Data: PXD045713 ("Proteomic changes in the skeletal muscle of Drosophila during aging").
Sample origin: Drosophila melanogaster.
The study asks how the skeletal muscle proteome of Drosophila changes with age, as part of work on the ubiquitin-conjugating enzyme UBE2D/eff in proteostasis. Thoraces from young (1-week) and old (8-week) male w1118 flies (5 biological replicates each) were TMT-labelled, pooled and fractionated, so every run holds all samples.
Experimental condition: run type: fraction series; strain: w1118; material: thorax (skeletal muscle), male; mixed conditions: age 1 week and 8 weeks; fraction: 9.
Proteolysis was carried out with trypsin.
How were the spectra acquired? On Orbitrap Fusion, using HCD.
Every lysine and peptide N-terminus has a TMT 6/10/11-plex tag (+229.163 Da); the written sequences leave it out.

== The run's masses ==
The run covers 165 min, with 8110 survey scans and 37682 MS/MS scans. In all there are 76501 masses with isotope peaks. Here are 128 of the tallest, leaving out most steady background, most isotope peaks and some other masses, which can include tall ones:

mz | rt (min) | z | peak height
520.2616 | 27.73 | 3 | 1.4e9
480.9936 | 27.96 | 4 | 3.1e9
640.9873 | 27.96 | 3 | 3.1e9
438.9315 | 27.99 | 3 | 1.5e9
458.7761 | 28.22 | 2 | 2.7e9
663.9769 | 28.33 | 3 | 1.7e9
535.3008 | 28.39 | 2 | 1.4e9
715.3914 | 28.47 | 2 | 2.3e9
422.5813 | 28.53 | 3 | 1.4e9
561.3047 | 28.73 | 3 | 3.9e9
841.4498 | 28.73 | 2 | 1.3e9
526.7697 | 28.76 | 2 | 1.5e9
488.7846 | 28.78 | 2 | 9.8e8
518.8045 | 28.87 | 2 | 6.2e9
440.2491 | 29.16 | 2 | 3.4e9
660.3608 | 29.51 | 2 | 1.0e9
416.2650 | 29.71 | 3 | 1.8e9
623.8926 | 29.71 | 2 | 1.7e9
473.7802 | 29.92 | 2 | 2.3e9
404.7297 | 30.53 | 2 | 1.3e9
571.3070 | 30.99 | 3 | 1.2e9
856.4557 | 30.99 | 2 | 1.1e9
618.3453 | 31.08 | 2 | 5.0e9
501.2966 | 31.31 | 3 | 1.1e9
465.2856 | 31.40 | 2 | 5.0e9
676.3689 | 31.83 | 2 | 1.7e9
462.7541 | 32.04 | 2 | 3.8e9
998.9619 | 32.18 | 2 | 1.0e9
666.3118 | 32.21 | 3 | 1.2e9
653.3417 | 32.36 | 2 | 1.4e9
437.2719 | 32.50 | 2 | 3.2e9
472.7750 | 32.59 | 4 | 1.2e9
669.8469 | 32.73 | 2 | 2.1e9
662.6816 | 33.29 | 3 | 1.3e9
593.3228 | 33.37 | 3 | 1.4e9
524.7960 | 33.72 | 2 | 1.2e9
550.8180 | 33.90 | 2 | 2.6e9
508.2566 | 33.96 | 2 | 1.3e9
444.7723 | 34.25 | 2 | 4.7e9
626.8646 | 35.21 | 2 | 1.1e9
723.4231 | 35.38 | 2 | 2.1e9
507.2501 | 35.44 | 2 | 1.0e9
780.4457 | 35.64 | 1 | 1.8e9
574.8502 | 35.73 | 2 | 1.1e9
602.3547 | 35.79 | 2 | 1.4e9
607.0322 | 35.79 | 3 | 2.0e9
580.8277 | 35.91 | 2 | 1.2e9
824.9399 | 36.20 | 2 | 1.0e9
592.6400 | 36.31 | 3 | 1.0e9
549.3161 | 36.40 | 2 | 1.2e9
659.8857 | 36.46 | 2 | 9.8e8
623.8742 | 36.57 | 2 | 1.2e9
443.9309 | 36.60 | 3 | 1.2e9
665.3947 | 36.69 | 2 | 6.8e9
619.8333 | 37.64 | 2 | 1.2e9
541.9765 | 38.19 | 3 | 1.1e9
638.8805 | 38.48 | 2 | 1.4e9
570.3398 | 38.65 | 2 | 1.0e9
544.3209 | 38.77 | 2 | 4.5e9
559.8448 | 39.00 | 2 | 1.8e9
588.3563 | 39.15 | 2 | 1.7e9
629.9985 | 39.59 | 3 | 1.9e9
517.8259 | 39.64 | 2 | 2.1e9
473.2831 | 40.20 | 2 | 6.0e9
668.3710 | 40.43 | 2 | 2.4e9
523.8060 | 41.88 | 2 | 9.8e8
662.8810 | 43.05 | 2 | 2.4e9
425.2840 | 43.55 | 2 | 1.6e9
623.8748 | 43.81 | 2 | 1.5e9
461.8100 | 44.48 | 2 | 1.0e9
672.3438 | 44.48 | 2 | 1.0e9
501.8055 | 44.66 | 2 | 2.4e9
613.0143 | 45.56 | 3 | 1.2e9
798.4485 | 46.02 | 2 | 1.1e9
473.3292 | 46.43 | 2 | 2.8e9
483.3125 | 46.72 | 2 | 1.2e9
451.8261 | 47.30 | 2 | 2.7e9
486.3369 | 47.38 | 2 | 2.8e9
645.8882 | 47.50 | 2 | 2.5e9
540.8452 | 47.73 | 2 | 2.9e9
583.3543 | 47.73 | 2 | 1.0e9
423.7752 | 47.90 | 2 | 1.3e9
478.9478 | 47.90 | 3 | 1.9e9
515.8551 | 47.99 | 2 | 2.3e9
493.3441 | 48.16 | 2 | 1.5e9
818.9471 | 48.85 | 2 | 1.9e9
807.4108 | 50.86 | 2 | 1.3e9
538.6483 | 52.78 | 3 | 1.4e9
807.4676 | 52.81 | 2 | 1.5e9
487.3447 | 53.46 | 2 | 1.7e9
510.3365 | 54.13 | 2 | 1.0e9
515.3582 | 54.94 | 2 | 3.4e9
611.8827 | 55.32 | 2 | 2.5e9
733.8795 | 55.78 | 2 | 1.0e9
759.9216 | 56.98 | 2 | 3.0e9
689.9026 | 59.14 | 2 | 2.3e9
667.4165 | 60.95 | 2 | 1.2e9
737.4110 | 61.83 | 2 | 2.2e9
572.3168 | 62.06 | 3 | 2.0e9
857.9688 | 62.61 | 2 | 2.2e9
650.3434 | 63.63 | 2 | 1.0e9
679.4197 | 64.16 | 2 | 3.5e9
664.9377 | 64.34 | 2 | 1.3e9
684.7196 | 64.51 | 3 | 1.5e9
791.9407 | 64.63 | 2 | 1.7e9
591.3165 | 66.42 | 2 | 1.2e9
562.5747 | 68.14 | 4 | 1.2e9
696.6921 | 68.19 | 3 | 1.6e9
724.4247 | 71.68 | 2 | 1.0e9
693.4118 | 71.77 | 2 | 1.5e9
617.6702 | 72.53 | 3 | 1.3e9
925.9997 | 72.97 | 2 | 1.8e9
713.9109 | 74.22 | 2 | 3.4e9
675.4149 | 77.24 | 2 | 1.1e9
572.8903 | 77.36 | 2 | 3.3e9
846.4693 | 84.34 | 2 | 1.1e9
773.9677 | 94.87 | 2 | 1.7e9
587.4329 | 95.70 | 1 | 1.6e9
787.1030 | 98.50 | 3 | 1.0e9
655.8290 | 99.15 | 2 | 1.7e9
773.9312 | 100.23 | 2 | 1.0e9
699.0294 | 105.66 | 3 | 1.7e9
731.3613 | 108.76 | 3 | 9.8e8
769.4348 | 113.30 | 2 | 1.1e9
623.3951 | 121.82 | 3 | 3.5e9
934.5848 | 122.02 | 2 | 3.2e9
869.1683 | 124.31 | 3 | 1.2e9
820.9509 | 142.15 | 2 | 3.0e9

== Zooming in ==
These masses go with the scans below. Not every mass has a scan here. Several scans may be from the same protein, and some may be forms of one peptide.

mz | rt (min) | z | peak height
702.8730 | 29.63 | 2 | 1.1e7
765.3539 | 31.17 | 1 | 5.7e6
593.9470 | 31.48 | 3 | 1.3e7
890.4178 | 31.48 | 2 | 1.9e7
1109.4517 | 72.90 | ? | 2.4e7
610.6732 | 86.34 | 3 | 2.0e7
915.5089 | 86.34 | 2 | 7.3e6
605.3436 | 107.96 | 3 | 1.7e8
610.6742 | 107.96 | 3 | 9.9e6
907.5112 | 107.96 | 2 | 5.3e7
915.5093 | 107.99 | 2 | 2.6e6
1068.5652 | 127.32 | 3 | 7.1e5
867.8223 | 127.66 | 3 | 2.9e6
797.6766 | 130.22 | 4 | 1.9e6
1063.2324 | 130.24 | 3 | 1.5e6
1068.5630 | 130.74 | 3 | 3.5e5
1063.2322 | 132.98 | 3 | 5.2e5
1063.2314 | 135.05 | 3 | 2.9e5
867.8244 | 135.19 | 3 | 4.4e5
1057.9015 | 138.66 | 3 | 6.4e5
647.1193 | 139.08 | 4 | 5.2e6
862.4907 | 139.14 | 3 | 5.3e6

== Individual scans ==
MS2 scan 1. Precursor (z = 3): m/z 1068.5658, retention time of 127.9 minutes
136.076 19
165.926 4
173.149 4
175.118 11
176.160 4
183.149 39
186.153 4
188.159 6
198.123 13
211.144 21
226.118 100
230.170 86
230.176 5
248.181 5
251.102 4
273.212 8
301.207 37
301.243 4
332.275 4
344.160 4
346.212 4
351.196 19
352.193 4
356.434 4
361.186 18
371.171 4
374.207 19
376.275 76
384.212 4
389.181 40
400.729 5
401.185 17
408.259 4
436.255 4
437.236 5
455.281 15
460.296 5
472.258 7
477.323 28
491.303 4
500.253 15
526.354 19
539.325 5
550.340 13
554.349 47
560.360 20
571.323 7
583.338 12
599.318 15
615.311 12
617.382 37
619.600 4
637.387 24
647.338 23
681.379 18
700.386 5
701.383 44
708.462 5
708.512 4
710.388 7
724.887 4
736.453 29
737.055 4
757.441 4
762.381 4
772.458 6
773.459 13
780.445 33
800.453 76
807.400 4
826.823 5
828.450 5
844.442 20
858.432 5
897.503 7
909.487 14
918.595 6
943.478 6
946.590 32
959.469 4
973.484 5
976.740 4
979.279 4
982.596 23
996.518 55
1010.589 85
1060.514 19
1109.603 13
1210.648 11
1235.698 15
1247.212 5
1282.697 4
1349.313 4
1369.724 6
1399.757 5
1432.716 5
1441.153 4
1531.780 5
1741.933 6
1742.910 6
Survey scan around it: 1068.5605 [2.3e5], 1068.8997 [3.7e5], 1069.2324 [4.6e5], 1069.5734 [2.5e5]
Best candidate: APGVM[Oxidation]VPIPQYPLYSATISEYGM[Oxidation]TK, 99%
Protein: alanine transaminase (Alat, Q9VYD9)
Peak identities: y1 376.275; y2 477.323; y4 681.379; y5 844.442; y6 973.484; y7 1060.514; y11 1432.716; b1 301.207; b3 455.281; b4 554.349; b5 701.383; b6 800.453; b7 897.503; b8 1010.589; b10 1235.698; y2-NH3 460.296; y3-CH4SO 560.360; y4-CH4SO 617.382; y5-CH4SO 780.445; y6-CH4SO 909.487; y7-CH4SO 996.518; y8-CH4SO 1109.603; y9-CH4SO 1210.648; y12-CH4SO 1531.780; b5-CH4SO 637.387; b6-CH4SO 736.453; b8-CH4SO 946.590; a1 273.212; a4 526.354; a6 772.458; a8 982.596; internal YPL 374.207; internal PQY 389.181; internal PGVM[Oxidation] 401.185; internal PIPQ 436.255; internal PGVM[Oxidation]V 500.253; internal PIPQY 599.318; internal PQYPLY 762.381; Imm-Y 136.076; tag ion 230.170

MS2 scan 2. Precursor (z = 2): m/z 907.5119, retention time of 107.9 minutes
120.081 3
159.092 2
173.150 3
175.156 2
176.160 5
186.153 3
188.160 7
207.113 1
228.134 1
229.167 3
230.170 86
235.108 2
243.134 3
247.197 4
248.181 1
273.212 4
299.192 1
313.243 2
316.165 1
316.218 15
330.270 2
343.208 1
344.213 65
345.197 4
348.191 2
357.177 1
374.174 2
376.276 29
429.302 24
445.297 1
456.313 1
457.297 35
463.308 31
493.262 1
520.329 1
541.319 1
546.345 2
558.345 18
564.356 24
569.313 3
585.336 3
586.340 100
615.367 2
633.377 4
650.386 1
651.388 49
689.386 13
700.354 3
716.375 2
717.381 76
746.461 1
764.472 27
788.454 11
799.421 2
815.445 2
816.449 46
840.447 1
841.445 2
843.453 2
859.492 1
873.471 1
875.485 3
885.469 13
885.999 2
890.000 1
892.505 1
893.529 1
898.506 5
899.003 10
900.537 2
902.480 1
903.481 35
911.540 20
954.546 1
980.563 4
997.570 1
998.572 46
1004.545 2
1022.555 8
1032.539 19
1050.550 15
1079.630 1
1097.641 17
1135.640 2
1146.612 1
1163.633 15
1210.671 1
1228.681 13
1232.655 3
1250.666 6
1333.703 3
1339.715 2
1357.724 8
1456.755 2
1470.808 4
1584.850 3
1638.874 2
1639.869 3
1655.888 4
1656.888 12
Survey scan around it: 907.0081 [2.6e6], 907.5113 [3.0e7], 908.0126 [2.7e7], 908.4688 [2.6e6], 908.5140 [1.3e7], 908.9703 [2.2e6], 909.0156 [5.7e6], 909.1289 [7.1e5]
Best candidate: NLEMVSFLSTSK, 99%
Protein: alanine transaminase (Alat, Q9VYD9)
Peak identities: y1 376.276; y2 463.308; y3 564.356; y4 651.388; y5 764.472; y6 911.540; y7 998.572; y8 1097.641; y9 1228.681; y10 1357.724; y11 1470.808; b1 344.213; b2 457.297; b3 586.340; b4 717.381; b5 816.449; b6 903.481; b7 1050.550; b8 1163.633; b9 1250.666; y2-H2O 445.297; y3-H2O 546.345; y4-H2O 633.377; y5-H2O 746.461; y6-H2O 893.529; y7-H2O 980.563; y8-H2O 1079.630; y9-H2O 1210.671; y10-H2O 1339.715; b3-NH3 569.313; b4-NH3 700.354; b5-NH3 799.421; b6-H2O 885.469; b7-H2O 1032.539; b8-NH3 1146.612; b9-H2O 1232.655; b10-H2O 1333.703; a1 316.218; a2 429.302; a3 558.345; a4 689.386; a5 788.454; a6 875.485; a7 1022.555; a8 1135.640; precursor-H2O 2+ 898.506; precursor-NH3 2+ 899.003; internal SF-CO 207.113; internal SF 235.108; internal LE 243.134; internal SFL 348.191; internal LEM 374.174; Imm-F 120.081; tag ion 230.170

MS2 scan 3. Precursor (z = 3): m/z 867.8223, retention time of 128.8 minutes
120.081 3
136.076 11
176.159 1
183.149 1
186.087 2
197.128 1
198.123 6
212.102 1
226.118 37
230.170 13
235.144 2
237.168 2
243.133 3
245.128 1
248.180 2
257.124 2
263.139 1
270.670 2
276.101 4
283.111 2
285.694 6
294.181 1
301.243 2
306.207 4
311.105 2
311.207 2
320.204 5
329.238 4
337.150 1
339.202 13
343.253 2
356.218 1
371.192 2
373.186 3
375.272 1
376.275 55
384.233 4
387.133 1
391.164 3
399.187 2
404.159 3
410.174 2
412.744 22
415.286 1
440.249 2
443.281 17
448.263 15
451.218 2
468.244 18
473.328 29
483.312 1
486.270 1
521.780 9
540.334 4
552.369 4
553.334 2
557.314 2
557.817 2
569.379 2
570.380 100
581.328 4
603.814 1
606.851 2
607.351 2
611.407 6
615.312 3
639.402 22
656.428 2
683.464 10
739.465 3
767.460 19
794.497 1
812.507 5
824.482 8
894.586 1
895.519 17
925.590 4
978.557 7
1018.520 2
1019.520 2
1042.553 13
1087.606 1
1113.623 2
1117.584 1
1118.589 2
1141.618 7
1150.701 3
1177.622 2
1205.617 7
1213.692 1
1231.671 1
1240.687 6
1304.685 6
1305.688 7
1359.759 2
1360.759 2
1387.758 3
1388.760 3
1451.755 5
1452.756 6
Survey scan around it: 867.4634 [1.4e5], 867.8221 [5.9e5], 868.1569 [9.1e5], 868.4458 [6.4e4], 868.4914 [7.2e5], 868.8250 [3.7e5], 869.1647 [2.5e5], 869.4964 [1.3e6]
Best candidate: VNPVQGAM[Oxidation]YVFPQIEIPPK, 99%
Protein: alanine transaminase (Alat, Q9VYD9)
Peak identities: y1 376.275; y2 473.328; y2 2+ 237.168; y3 570.380; y3 2+ 285.694; y4 683.464; y5 812.507; y6 925.590; y8 1150.701; b1 329.238; b2 443.281; b3 540.334; b4 639.402; b5 767.460; b6 824.482; b7 895.519; b8 1042.553; b9 1205.617; b10 1304.685; b11 1451.755; y3-H2O 552.369; y5-H2O 794.497; b8-CH4SO 978.557; b9-CH4SO 1141.618; b10-CH4SO 1240.687; b11-CH4SO 1387.758; a1 301.243; a2 415.286; a4 611.407; a5 739.465; a9 1177.622; internal QG 186.087; internal PV 197.128; internal PQ-CO 198.123; internal NP 212.102; internal PQ 226.118; internal YV-CO 235.144; internal IE 243.133; internal FP 245.128; internal QGA 257.124; internal YV 263.139; internal GAM[Oxidation] 276.101; internal M[Oxidation]Y-CO 283.111; internal M[Oxidation]Y 311.105; internal PQI 339.202; internal IEI 356.218; internal QIE 371.192; internal FPQ 373.186; internal QGAM[Oxidation] 404.159; internal M[Oxidation]YV 410.174; internal PQIE 468.244; internal FPQI 486.270; internal PQIEI 581.328; Imm-F 120.081; Imm-Y 136.076; tag ion 230.170; b10 13C 1305.688; b11-CH4SO 13C 1388.760; b11 13C 1452.756

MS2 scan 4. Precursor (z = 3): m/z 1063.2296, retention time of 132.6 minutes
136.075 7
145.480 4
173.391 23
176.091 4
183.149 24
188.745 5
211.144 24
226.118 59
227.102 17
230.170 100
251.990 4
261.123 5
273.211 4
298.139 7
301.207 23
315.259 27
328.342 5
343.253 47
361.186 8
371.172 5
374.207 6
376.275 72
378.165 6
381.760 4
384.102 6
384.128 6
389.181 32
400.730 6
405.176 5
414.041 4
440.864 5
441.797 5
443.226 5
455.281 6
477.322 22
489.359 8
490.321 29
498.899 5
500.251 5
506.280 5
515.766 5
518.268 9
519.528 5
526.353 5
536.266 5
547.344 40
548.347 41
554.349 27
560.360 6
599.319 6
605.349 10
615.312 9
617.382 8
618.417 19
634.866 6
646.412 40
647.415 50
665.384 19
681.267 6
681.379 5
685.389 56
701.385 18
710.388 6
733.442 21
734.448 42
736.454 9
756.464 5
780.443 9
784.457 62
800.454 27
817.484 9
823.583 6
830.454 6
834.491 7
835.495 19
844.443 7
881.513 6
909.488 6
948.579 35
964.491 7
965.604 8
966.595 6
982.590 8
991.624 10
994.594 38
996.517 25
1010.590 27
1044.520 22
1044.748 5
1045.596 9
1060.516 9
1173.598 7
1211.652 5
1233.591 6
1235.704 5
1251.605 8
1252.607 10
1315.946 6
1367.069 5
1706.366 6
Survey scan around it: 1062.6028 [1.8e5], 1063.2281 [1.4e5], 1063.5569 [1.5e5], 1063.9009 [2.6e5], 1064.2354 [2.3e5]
Relative to scan 1, this peptide measures about 16.01 Da lighter. Recurring here: scan 1's b1, b3, b4, y1, y2, y4, y5 and y7. Moved by the same mass: scan 1's b5 to 685.389, b6 to 784.457, b7 to 881.513, b8 to 994.594.
Best candidate: APGVMVPIPQYPLYSATISEYGM[Oxidation]TK, 98%
Protein: alanine transaminase (Alat, Q9VYD9)
Peak identities: y1 376.275; y2 477.322; y4 681.379; y5 844.443; y7 1060.516; y8 1173.598; b1 301.207; b3 455.281; b4 554.349; b5 685.389; b6 784.457; b7 881.513; b8 994.594; y3-CH4SO 560.360; y4-CH4SO 617.382; y5-CH4SO 780.443; y6-CH4SO 909.488; y7-CH4SO 996.517; a1 273.211; a4 526.353; a6 756.464; a8 966.595; internal YPL 374.207; internal PQY 389.181; internal PIPQY 599.319; Imm-Y 136.075; tag ion 230.170

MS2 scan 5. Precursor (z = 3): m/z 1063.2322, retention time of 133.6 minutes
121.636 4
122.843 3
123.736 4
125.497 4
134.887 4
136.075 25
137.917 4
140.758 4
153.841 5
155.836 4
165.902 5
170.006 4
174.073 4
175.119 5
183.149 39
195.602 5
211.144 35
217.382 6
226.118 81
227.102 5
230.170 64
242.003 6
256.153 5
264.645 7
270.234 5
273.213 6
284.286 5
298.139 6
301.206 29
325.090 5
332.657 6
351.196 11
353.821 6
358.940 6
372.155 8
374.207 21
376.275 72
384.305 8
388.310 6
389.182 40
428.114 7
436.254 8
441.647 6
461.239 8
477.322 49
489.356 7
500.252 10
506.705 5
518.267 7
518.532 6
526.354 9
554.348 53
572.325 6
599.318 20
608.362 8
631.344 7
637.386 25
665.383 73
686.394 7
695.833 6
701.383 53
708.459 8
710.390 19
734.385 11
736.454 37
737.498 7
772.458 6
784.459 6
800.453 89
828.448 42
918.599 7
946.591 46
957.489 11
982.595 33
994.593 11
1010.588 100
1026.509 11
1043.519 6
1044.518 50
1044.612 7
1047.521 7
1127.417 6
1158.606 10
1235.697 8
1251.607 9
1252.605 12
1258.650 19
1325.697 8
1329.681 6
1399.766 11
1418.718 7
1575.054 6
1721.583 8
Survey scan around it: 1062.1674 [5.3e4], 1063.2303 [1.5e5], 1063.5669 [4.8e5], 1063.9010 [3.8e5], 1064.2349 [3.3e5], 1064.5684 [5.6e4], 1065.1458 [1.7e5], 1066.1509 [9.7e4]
The same precursor as scan 4. A modification may sit on another residue here, which would move the fragments between the two sites. The peaks in common include scan 4's b1, b4, y1 and y2.
Best candidate: APGVM[Oxidation]VPIPQYPLYSATISEYGMTK, 99%
Protein: alanine transaminase (Alat, Q9VYD9)
Peak identities: y1 376.275; y2 477.322; y3 608.362; y4 665.383; y5 828.448; y6 957.489; y7 1044.518; y9 1258.650; y10 1329.681; b1 301.206; b4 554.348; b5 701.383; b6 800.453; b8 1010.588; b10 1235.697; y7-H2O 1026.509; b5-CH4SO 637.386; b6-CH4SO 736.454; b8-CH4SO 946.591; a1 273.213; a4 526.354; a6 772.458; a8 982.595; internal PI-CO 183.149; internal PI 211.144; internal PQ 226.118; internal YPL 374.207; internal PQY 389.182; internal PIPQ 436.254; internal PLYS 461.239; internal PGVM[Oxidation]V 500.252; internal PIPQY 599.318; Imm-Y 136.075; tag ion 230.170

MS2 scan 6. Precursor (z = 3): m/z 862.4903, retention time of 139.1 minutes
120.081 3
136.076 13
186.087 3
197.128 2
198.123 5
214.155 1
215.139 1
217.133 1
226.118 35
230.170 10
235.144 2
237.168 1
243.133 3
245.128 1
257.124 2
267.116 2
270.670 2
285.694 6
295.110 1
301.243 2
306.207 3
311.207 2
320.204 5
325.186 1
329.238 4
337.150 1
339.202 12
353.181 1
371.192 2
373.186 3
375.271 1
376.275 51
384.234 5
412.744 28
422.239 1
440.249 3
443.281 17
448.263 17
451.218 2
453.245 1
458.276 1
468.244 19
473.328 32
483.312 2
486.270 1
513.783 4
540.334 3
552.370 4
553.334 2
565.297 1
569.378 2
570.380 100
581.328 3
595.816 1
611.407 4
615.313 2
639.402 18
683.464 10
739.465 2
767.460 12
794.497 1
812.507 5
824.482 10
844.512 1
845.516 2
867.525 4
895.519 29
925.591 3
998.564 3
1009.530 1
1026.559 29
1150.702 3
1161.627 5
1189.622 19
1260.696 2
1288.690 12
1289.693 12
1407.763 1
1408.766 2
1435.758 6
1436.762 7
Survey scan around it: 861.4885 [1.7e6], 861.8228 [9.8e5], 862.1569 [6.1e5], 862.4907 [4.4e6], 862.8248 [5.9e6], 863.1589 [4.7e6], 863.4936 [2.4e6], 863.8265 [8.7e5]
Against scan 3, this peptide measures about 16.00 Da lighter. The peaks in common include scan 3's y2, y2 2+, y3, y3 2+, y4, y5, y6 and y8. Shifted by that mass: scan 3's b8 to 1026.559, b9 to 1189.622, b10 to 1288.690, b11 to 1435.758.
Best candidate: VNPVQGAMYVFPQIEIPPK, 99%
Protein: alanine transaminase (Alat, Q9VYD9)
Peak identities: y1 376.275; y2 473.328; y2 2+ 237.168; y3 570.380; y3 2+ 285.694; y4 683.464; y5 812.507; y6 925.591; y8 1150.702; b1 329.238; b2 443.281; b3 540.334; b4 639.402; b5 767.460; b6 824.482; b7 895.519; b8 1026.559; b9 1189.622; b10 1288.690; b11 1435.758; y3-H2O 552.370; y5-H2O 794.497; b8-NH3 1009.530; a1 301.243; a4 611.407; a5 739.465; a7 867.525; a8 998.564; a9 1161.627; a10 1260.696; a11 1407.763; internal QG 186.087; internal PV 197.128; internal PQ-CO 198.123; internal IE-CO 215.139; internal FP-CO 217.133; internal PQ 226.118; internal IE 243.133; internal FP 245.128; internal QGA 257.124; internal MY-CO 267.116; internal MY 295.110; internal PVQ 325.186; internal PQI 339.202; internal QIE-H2O 353.181; internal QIE 371.192; internal FPQ 373.186; internal PVQGA 453.245; internal PQIE 468.244; internal FPQI 486.270; internal PQIEI 581.328; Imm-F 120.081; Imm-Y 136.076; tag ion 230.170; b10 13C 1289.693; a11 13C 1408.766; b11 13C 1436.762

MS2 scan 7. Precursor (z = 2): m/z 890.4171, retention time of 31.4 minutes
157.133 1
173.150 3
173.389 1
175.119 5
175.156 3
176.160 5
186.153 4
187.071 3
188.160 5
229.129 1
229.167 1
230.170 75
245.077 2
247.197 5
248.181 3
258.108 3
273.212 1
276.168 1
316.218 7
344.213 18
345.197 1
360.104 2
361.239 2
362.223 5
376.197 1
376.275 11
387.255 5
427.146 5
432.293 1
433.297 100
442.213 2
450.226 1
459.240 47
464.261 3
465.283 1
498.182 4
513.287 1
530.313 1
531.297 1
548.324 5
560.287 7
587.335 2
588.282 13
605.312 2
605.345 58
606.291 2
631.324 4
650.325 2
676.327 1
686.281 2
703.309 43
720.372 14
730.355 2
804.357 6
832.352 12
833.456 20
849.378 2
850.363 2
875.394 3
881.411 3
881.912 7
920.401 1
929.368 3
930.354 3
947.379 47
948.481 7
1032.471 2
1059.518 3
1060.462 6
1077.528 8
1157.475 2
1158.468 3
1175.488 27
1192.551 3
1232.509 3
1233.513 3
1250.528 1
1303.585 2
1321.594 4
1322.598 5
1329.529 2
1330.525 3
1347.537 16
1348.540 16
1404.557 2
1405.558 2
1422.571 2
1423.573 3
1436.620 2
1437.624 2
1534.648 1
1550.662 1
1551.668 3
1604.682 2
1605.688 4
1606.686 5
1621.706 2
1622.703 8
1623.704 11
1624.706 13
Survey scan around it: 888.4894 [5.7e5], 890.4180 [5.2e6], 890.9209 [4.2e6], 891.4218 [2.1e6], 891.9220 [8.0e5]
Best candidate: NDEDEDLDGDGK, 99%
Protein: RE20510p (tmn, Q8I0D4)
Peak identities: y1 376.275; y2 433.297; y3 548.324; y4 605.345; y5 720.372; y6 833.456; y7 948.481; y8 1077.528; y9 1192.551; y10 1321.594; y11 1436.620; b1 344.213; b2 459.240; b3 588.282; b4 703.309; b5 832.352; b6 947.379; b7 1060.462; b8 1175.488; b9 1232.509; b10 1347.537; b11 1404.557; y3-H2O 530.313; y3-NH3 531.297; y4-H2O 587.335; y8-H2O 1059.518; y10-H2O 1303.585; b2-NH3 442.213; b4-NH3 686.281; b6-H2O 929.368; b6-NH3 930.354; b8-H2O 1157.475; b8-NH3 1158.468; b10-H2O 1329.529; a1 316.218; a3 560.287; a5 804.357; a7 1032.471; precursor-H2O 2+ 881.411; precursor-NH3 2+ 881.912; internal DE 245.077; internal DED 360.104; tag ion 230.170; b9 13C 1233.513; y10 13C 1322.598; b10-H2O 13C 1330.525; b10 13C 1348.540; b11 13C 1405.558; y11 13C 1437.624

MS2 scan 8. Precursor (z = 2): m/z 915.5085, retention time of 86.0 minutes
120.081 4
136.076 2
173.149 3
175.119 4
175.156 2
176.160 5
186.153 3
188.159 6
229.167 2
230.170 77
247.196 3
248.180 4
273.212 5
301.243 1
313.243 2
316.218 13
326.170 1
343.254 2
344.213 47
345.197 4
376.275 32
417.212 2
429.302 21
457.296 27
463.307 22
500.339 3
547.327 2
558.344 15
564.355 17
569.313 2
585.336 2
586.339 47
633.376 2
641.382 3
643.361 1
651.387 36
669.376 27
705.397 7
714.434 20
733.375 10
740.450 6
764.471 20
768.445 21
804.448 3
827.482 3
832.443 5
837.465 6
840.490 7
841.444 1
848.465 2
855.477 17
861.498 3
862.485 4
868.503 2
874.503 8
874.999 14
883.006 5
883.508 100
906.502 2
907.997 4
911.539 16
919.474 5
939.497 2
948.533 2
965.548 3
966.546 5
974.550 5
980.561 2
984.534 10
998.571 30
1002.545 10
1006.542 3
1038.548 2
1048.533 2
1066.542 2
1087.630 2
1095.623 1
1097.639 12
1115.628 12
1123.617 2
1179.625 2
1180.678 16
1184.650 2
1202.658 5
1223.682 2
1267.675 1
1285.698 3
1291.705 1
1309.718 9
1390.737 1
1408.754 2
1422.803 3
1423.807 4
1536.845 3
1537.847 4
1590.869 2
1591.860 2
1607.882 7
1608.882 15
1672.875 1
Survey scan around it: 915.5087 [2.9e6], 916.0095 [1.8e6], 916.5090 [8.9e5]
Compared with scan 2, the neutral mass is about 15.99 Da heavier. The peaks in common include scan 2's y1, y2, y3, y4, y5, y6, y7 and y8. Moved by the same mass: that scan's b4 to 733.375, b5 to 832.443, b6 to 919.474, b7 to 1066.542, b8 to 1179.625.
Best candidate: NLEM[Oxidation]VSFLSTSK, 99%
Protein: alanine transaminase (Alat, Q9VYD9)
Peak identities: y1 376.275; y2 463.307; y3 564.355; y4 651.387; y5 764.471; y6 911.539; y7 998.571; y8 1097.639; b1 344.213; b2 457.296; b3 586.339; b4 733.375; b5 832.443; b6 919.474; b7 1066.542; b8 1179.625; y3-NH3 547.327; y4-H2O 633.376; y7-H2O 980.561; y9-CH4SO 1180.678; y10-CH4SO 1309.718; y11-CH4SO 1422.803; b3-NH3 569.313; b4-CH4SO 669.376; b5-CH4SO 768.445; b6-CH4SO 855.477; b7-CH4SO 1002.545; b7-H2O 1048.533; b8-CH4SO 1115.628; b9-CH4SO 1202.658; b11-CH4SO 1390.737; a1 316.218; a2 429.302; a3 558.344; a5 804.448; a7 1038.548; precursor-CH4SO 2+ 883.508; precursor-H2O 2+ 906.502; Imm-F 120.081; tag ion 230.170; y11-CH4SO 13C 1423.807

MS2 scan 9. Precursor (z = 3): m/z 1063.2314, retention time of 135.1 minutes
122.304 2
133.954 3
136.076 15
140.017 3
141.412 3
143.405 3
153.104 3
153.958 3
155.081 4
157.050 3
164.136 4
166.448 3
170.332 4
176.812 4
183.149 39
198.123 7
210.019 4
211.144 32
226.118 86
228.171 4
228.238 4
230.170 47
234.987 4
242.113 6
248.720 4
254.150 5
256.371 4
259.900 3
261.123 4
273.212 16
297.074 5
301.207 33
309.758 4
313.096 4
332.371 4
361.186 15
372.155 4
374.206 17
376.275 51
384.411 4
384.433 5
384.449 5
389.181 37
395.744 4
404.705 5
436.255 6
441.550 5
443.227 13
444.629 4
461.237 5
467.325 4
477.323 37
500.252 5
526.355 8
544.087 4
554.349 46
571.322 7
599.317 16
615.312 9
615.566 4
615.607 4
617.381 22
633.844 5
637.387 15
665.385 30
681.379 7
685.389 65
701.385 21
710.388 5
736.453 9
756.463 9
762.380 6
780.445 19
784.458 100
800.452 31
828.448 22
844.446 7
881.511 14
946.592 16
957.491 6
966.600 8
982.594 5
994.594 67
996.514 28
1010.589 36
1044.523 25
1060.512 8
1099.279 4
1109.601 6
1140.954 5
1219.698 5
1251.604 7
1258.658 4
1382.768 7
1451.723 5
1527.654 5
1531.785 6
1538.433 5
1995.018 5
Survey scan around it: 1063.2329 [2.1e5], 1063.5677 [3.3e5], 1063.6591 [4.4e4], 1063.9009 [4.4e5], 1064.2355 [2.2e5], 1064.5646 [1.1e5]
Same precursor as scan 5, but 2 min later. A modification may sit on another residue here, which would move the fragments between the two sites. Recurring here: that scan's b4, y1, y2, y4, y5, y6, y7 and y9.
Best candidate: APGVMVPIPQYP[Oxidation]LYSATISEYGMTK, 98%
Protein: alanine transaminase (Alat, Q9VYD9)
Peak identities: y1 376.275; y2 477.323; y4 665.385; y5 828.448; y6 957.491; y7 1044.523; y9 1258.658; b1 301.207; b4 554.349; b5 685.389; b6 784.458; b7 881.511; b8 994.594; b10 1219.698; b11 1382.768; a1 273.212; a4 526.355; a6 756.463; a8 966.600; internal PG 155.081; internal PI-CO 183.149; internal PQ-CO 198.123; internal PI 211.144; internal PQ 226.118; internal PGV 254.150; internal PQY 389.181; internal PIPQ 436.255; internal PIPQY 599.317; internal PQYP[Oxidation]L 615.312; Imm-Y 136.076; tag ion 230.170

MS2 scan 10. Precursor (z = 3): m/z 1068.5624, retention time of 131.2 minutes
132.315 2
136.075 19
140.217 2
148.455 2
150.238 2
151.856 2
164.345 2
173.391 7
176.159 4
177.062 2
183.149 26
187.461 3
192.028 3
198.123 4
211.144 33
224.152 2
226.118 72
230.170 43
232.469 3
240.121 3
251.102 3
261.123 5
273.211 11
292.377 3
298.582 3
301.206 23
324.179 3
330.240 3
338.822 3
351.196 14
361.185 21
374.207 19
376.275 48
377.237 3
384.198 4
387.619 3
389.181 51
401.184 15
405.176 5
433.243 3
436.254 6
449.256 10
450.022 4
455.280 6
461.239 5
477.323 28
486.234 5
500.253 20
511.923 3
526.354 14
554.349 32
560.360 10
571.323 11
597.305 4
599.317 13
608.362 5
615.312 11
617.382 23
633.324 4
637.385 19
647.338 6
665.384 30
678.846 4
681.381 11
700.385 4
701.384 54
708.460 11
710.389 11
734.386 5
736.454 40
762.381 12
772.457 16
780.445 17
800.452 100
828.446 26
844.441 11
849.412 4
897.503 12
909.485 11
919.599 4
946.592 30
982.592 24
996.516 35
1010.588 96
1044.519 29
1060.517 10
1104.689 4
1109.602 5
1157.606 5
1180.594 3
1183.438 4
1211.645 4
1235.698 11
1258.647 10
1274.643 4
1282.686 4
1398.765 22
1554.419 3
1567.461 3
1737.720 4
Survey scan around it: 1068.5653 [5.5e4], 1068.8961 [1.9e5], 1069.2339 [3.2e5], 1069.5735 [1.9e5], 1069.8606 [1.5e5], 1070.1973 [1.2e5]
Same precursor as scan 1, but 3 min later. A modification may sit on another residue here, which would move the fragments between the two sites. The peaks in common include that scan's b4, b5, b6, b7, b8, b10, y1 and y2.
Best candidate: APGVM[Oxidation]VPIPQYP[Oxidation]LYSATISEYGMTK, 98%
Protein: alanine transaminase (Alat, Q9VYD9)
Peak identities: y1 376.275; y2 477.323; y3 608.362; y4 665.384; y5 828.446; y7 1044.519; y8 1157.606; y9 1258.647; b1 301.206; b3 455.280; b4 554.349; b5 701.384; b6 800.452; b7 897.503; b8 1010.588; b10 1235.698; b11 1398.765; b5-CH4SO 637.385; b6-CH4SO 736.454; b8-CH4SO 946.592; a1 273.211; a4 526.354; a6 772.457; a8 982.592; internal PI-CO 183.149; internal PQ-CO 198.123; internal PI 211.144; internal PQ 226.118; internal YS 251.102; internal PQY 389.181; internal PGVM[Oxidation] 401.184; internal QYP[Oxidation] 405.176; internal PIPQ 436.254; internal PGVM[Oxidation]V 500.253; internal PGVM[Oxidation]VP 597.305; internal PIPQY 599.317; internal PQYP[Oxidation]L 615.312; Imm-Y 136.075; tag ion 230.170

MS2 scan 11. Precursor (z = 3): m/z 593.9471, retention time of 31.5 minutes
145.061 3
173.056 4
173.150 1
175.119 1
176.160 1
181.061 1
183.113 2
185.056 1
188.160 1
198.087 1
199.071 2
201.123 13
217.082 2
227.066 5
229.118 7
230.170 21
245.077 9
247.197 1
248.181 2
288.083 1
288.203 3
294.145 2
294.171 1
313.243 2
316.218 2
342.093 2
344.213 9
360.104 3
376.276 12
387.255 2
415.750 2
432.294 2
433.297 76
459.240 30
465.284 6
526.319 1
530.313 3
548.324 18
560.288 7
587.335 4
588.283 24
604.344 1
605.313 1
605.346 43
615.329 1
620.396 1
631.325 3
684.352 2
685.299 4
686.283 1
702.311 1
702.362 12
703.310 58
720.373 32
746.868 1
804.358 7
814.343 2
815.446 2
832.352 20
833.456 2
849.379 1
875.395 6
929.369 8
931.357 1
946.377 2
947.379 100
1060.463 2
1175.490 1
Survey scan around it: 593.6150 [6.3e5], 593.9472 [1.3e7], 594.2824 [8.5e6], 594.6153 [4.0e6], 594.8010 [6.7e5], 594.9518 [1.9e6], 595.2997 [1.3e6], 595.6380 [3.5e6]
Same neutral mass as scan 7, at another charge and at about the same time. Recurring here: that scan's b7, b8, y1, y2, y3, y4, y5 and y6.
Best candidate: NDEDEDLDGDGK, 99%
Protein: RE20510p (tmn, Q8I0D4)
Peak identities: y1 376.276; y2 433.297; y3 548.324; y4 605.346; y5 720.373; y6 833.456; b1 344.213; b2 459.240; b3 588.283; b4 703.310; b5 832.352; b6 947.379; b7 1060.463; b8 1175.490; y3-H2O 530.313; y4-H2O 587.335; y4-H2O 2+ 294.171; y5-H2O 702.362; y6-H2O 815.446; b4-H2O 685.299; b4-NH3 686.283; b5-H2O 814.343; b6-H2O 929.369; a1 316.218; a3 560.288; a5 804.358; internal DG-CO 145.061; internal DG 173.056; internal DL-CO 201.123; internal DE-CO 217.082; internal DE-H2O 227.066; internal DL 229.118; internal DE 245.077; internal DGD 288.083; internal DED-H2O 342.093; internal DED 360.104; tag ion 230.170

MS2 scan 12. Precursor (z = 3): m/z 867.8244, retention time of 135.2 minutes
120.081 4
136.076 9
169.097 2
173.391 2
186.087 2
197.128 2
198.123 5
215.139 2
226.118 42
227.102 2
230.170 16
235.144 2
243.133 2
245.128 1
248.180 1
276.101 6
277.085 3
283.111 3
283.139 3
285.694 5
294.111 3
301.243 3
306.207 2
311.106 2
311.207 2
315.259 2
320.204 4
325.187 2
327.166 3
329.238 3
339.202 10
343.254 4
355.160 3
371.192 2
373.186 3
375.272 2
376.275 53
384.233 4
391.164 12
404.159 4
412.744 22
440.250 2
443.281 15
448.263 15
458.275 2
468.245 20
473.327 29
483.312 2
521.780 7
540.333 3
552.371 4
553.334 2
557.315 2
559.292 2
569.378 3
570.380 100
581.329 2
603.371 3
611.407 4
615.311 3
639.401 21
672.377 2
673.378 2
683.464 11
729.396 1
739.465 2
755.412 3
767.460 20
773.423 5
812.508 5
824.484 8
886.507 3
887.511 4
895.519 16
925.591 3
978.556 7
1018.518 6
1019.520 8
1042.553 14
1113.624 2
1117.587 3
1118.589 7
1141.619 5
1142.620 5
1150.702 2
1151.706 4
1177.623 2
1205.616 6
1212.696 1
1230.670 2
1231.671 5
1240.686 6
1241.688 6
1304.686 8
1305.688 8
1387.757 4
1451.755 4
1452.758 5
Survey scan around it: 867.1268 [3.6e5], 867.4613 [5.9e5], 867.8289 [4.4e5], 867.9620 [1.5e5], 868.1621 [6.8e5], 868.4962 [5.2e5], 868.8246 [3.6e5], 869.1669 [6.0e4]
The same precursor as scan 3, but 6 min later. Recurring here: scan 3's y1, y2, y3, y3 2+, y4, y5, y6 and y8.
Best candidate: VNPVQGAM[Oxidation]YVFPQIEIPPK, 99%
Protein: alanine transaminase (Alat, Q9VYD9)
Peak identities: y1 376.275; y2 473.327; y3 570.380; y3 2+ 285.694; y4 683.464; y5 812.508; y6 925.591; y8 1150.702; b1 329.238; b2 443.281; b3 540.333; b4 639.401; b5 767.460; b6 824.484; b7 895.519; b8 1042.553; b9 1205.616; b10 1304.686; b11 1451.755; y3-H2O 552.371; b8-CH4SO 978.556; b9-CH4SO 1141.619; b10-CH4SO 1240.686; b11-CH4SO 1387.757; a1 301.243; a4 611.407; a5 739.465; a9 1177.623; internal QG 186.087; internal PV 197.128; internal PQ-CO 198.123; internal IE-CO 215.139; internal PQ 226.118; internal IE 243.133; internal FP 245.128; internal GAM[Oxidation] 276.101; internal M[Oxidation]Y-CO 283.111; internal M[Oxidation]Y 311.106; internal PVQ 325.187; internal PQI 339.202; internal QIE 371.192; internal FPQ 373.186; internal QGAM[Oxidation] 404.159; internal PQIE 468.245; internal PQIEI 581.329; Imm-F 120.081; Imm-Y 136.076; tag ion 230.170; b9-CH4SO 13C 1142.620; b10-CH4SO 13C 1241.688; b10 13C 1305.688; b11 13C 1452.758

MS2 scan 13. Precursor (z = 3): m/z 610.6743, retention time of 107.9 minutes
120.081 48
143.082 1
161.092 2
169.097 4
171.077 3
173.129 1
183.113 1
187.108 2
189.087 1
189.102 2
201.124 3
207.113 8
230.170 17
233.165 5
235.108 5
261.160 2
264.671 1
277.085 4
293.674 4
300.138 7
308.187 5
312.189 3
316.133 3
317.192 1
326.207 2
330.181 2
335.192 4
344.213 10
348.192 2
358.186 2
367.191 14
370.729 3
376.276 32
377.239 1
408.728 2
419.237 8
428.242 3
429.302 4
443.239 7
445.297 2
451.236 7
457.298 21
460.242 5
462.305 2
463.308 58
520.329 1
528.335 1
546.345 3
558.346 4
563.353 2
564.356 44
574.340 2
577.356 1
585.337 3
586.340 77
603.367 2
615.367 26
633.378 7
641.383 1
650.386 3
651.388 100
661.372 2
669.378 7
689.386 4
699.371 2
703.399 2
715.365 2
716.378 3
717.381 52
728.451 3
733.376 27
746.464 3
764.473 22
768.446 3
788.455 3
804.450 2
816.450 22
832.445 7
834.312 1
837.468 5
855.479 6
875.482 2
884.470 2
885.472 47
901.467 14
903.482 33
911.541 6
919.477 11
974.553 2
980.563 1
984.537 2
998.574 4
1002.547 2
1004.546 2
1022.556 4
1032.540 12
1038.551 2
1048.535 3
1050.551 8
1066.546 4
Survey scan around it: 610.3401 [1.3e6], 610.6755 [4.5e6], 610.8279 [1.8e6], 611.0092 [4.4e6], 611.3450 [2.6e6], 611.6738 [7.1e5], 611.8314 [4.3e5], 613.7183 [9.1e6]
Same neutral mass as scan 8, at another charge, but 22 min later. Recurring here: scan 8's b7, y1, y2, y3, y4, y5, y6 and y7.
Best candidate: NLEM[Oxidation]VSFLSTSK, 99%
Protein: alanine transaminase (Alat, Q9VYD9)
Peak identities: y1 376.276; y2 463.308; y3 564.356; y4 651.388; y5 764.473; y6 911.541; y7 998.574; b1 344.213; b2 457.298; b3 586.340; b4 733.376; b5 832.445; b6 919.477; b7 1066.546; y2-H2O 445.297; y3-H2O 546.345; y4-H2O 633.378; y4-H2O 2+ 317.192; y5-H2O 746.464; y7-H2O 980.563; b4-CH4SO 669.378; b4-H2O 715.365; b5-CH4SO 768.446; b6-CH4SO 855.479; b6-H2O 901.467; b7-CH4SO 1002.547; b7-H2O 1048.535; a2 429.302; a3 558.346; a5 804.450; a7 1038.551; internal ST-CO 161.092; internal VS-H2O 169.097; internal ST-H2O 171.077; internal LS-CO 173.129; internal LS-H2O 183.113; internal VS 187.108; internal ST 189.087; internal LS 201.124; internal SF-CO 207.113; internal FL-CO 233.165; internal SF 235.108; internal FL 261.160; internal EM[Oxidation] 277.085; internal SFL-H2O 330.181; internal SFL 348.192; Imm-F 120.081; tag ion 230.170

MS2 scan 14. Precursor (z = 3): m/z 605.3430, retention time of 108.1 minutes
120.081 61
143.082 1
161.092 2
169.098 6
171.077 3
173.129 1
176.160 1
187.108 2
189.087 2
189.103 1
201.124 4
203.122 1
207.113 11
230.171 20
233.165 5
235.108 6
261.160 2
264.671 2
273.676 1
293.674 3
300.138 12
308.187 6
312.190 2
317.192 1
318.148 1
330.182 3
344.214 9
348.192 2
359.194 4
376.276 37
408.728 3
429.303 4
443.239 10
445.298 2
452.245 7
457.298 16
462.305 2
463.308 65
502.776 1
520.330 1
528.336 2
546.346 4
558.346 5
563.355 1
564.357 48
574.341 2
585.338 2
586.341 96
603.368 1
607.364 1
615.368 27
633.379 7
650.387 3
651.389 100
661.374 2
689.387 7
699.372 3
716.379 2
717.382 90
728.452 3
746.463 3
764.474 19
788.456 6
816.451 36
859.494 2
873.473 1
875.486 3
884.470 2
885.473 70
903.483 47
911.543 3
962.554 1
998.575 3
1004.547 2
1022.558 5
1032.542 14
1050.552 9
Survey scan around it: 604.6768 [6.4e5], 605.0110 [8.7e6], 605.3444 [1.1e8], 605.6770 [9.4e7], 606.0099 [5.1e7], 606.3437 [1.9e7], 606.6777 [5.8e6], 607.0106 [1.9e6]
The same neutral mass as scan 2, in a different charge state and at about the same time. Recurring here: scan 2's b7, y1, y2, y3, y4, y5, y6 and y7.
Best candidate: NLEMVSFLSTSK, 99%
Protein: alanine transaminase (Alat, Q9VYD9)
Peak identities: y1 376.276; y2 463.308; y3 564.357; y4 651.389; y5 764.474; y6 911.543; y7 998.575; b1 344.214; b2 457.298; b3 586.341; b4 717.382; b5 816.451; b6 903.483; b7 1050.552; y2-H2O 445.298; y3-H2O 546.346; y3-H2O 2+ 273.676; y4-H2O 633.379; y4-H2O 2+ 317.192; y5-H2O 746.463; b4-H2O 699.372; b6-H2O 885.473; b7-H2O 1032.542; a2 429.303; a3 558.346; a4 689.387; a5 788.456; a6 875.486; a7 1022.558; internal ST-CO 161.092; internal VS-H2O 169.098; internal ST-H2O 171.077; internal LS-CO 173.129; internal VS 187.108; internal ST 189.087; internal LS 201.124; internal SF-CO 207.113; internal FL-CO 233.165; internal SF 235.108; internal FL 261.160; internal MVS-H2O 300.138; internal MVS 318.148; internal SFL-H2O 330.182; internal SFL 348.192; Imm-F 120.081; tag ion 230.171

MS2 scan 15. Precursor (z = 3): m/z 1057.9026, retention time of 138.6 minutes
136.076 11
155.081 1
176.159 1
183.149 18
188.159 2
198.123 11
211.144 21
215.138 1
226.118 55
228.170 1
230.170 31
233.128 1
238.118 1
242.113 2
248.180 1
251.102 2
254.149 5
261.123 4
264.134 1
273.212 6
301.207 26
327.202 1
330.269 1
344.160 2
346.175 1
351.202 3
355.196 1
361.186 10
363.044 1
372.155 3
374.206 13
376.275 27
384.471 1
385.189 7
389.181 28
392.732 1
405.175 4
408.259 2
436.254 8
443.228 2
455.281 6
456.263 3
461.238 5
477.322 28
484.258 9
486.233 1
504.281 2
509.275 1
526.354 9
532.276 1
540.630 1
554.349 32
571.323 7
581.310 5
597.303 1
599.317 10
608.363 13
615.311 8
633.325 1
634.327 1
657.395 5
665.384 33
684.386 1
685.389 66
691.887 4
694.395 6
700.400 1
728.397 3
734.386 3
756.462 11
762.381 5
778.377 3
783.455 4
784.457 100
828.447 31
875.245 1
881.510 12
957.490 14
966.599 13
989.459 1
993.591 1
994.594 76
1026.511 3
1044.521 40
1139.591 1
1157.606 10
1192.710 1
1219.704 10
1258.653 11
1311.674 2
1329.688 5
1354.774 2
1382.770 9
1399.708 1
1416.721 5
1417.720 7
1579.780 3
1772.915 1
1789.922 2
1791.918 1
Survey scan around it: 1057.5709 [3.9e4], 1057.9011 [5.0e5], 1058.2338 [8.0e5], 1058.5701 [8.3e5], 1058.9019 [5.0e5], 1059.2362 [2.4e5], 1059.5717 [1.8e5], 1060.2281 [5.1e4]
Against scan 4, the neutral mass is about 15.98 Da lighter. The peaks in common include scan 4's b3, b4, b5, b6, b7, b8, y1 and y2. Shifted by that mass: scan 4's y4 to 665.384, y5 to 828.447, y7 to 1044.521, y8 to 1157.606.
Best candidate: APGVMVPIPQYPLYSATISEYGMTK, 99%
Protein: alanine transaminase (Alat, Q9VYD9)
Peak identities: y1 376.275; y2 477.322; y3 608.363; y4 665.384; y5 828.447; y6 957.490; y7 1044.521; y8 1157.606; y9 1258.653; y10 1329.688; y11 1416.721; y12 1579.780; y14 1789.922; b1 301.207; b3 455.281; b4 554.349; b5 685.389; b6 784.457; b7 881.510; b8 994.594; b10 1219.704; b11 1382.770; y7-H2O 1026.511; y8-H2O 1139.591; y10-H2O 1311.674; a1 273.212; a4 526.354; a5 657.395; a6 756.462; a8 966.599; a11 1354.774; internal PG 155.081; internal PI-CO 183.149; internal PQ-CO 198.123; internal PI 211.144; internal TI 215.138; internal PQ 226.118; internal YP-CO 233.128; internal YS 251.102; internal PGV 254.149; internal YP 261.123; internal YPL 374.206; internal PGVM 385.189; internal PQY 389.181; internal PIPQ 436.254; internal PLYS 461.238; internal PGVMV 484.258; internal PQYP 486.233; internal PLYSA 532.276; internal PGVMVP 581.310; internal PIPQY 599.317; internal PLYSAT 633.325; internal PQYPLY 762.381; Imm-Y 136.076; tag ion 230.170; y11 13C 1417.720

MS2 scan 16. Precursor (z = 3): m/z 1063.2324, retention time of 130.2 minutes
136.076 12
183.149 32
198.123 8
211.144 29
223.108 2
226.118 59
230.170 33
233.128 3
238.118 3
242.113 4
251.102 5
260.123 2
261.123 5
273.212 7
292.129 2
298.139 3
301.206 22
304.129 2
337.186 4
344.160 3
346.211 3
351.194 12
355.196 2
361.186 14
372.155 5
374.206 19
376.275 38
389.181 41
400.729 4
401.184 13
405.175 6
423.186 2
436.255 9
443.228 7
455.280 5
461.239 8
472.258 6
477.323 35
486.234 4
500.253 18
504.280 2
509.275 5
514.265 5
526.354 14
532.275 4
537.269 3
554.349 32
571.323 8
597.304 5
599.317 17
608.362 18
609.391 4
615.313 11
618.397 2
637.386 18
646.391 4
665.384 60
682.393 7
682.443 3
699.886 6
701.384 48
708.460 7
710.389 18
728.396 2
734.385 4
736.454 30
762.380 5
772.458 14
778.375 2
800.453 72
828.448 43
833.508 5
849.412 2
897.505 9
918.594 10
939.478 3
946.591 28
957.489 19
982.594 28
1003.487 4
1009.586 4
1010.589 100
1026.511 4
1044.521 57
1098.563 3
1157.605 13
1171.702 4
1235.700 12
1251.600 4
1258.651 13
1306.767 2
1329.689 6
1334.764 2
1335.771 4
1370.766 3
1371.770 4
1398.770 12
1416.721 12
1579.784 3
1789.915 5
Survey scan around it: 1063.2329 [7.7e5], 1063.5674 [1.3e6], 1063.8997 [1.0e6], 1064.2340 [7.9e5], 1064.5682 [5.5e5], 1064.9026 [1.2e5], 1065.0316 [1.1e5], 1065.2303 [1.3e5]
Same precursor as scan 5, but 3 min earlier. The peaks in common include scan 5's y2, y3, y4, y5, y6, y7, y9 and y10.
Best candidate: APGVM[Oxidation]VPIPQYPLYSATISEYGMTK, 99%
Protein: alanine transaminase (Alat, Q9VYD9)
Peak identities: y1 376.275; y2 477.323; y3 608.362; y4 665.384; y5 828.448; y6 957.489; y7 1044.521; y8 1157.605; y9 1258.651; y10 1329.689; y11 1416.721; y12 1579.784; y14 1789.915; b1 301.206; b3 455.280; b4 554.349; b5 701.384; b6 800.453; b7 897.505; b8 1010.589; b10 1235.700; b11 1398.770; y6-H2O 939.478; y7-H2O 1026.511; b5-CH4SO 637.386; b6-CH4SO 736.454; b7-CH4SO 833.508; b8-CH4SO 946.591; b10-CH4SO 1171.702; b11-CH4SO 1334.764; a1 273.212; a4 526.354; a6 772.458; a8 982.594; a11 1370.766; internal PI-CO 183.149; internal PQ-CO 198.123; internal PI 211.144; internal YS-CO 223.108; internal PQ 226.118; internal YP-CO 233.128; internal SAT-H2O 242.113; internal YS 251.102; internal SAT 260.123; internal YP 261.123; internal QY 292.129; internal M[Oxidation]VP 344.160; internal YPL 374.206; internal PQY 389.181; internal PGVM[Oxidation] 401.184; internal YSAT 423.186; internal PIPQ 436.255; internal VM[Oxidation]VP 443.228; internal PLYS 461.239; internal PQYP 486.234; internal PGVM[Oxidation]V 500.253; internal PLYSA 532.275; internal YPLY 537.269; internal PGVM[Oxidation]VP 597.304; internal PIPQY 599.317; internal PQYPLY 762.380; Imm-Y 136.076; tag ion 230.170; a11 13C 1371.770

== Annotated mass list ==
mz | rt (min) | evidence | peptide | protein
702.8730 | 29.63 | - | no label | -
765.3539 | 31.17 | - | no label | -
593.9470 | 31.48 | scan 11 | NDEDEDLDGDGK | tmn
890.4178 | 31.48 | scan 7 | NDEDEDLDGDGK | tmn
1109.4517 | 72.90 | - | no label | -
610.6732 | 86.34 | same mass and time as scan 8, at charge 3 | NLEM[Oxidation]VSFLSTSK | Alat
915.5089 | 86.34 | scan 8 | NLEM[Oxidation]VSFLSTSK | Alat
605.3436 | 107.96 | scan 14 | NLEMVSFLSTSK | Alat
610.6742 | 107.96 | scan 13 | NLEM[Oxidation]VSFLSTSK | Alat
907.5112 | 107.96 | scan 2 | NLEMVSFLSTSK | Alat
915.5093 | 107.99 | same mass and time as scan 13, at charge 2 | NLEM[Oxidation]VSFLSTSK | Alat
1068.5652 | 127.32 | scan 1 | APGVM[Oxidation]VPIPQYPLYSATISEYGM[Oxidation]TK | Alat
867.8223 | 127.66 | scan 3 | VNPVQGAM[Oxidation]YVFPQIEIPPK | Alat
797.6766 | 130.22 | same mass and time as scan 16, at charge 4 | APGVM[Oxidation]VPIPQYPLYSATISEYGMTK | Alat
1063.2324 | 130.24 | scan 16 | APGVM[Oxidation]VPIPQYPLYSATISEYGMTK | Alat
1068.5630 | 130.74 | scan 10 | APGVM[Oxidation]VPIPQYP[Oxidation]LYSATISEYGMTK | Alat
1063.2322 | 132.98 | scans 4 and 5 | APGVM[Oxidation]VPIPQYPLYSATISEYGMTK | Alat
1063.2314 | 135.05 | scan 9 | APGVMVPIPQYP[Oxidation]LYSATISEYGMTK | Alat
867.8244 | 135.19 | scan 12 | VNPVQGAM[Oxidation]YVFPQIEIPPK | Alat
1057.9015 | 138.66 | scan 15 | APGVMVPIPQYPLYSATISEYGMTK | Alat
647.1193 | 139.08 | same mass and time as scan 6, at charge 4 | VNPVQGAMYVFPQIEIPPK | Alat
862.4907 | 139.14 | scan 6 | VNPVQGAMYVFPQIEIPPK | Alat

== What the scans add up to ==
- Scans 1, 2, 3, 4, 5, 6, 8, 9, 10, 12, 13, 14, 15 and 16: 3 peptides of alanine transaminase (Alat, Q9VYD9). These scans cover residues 259-283, 382-393 and 484-502 of its 575 residues.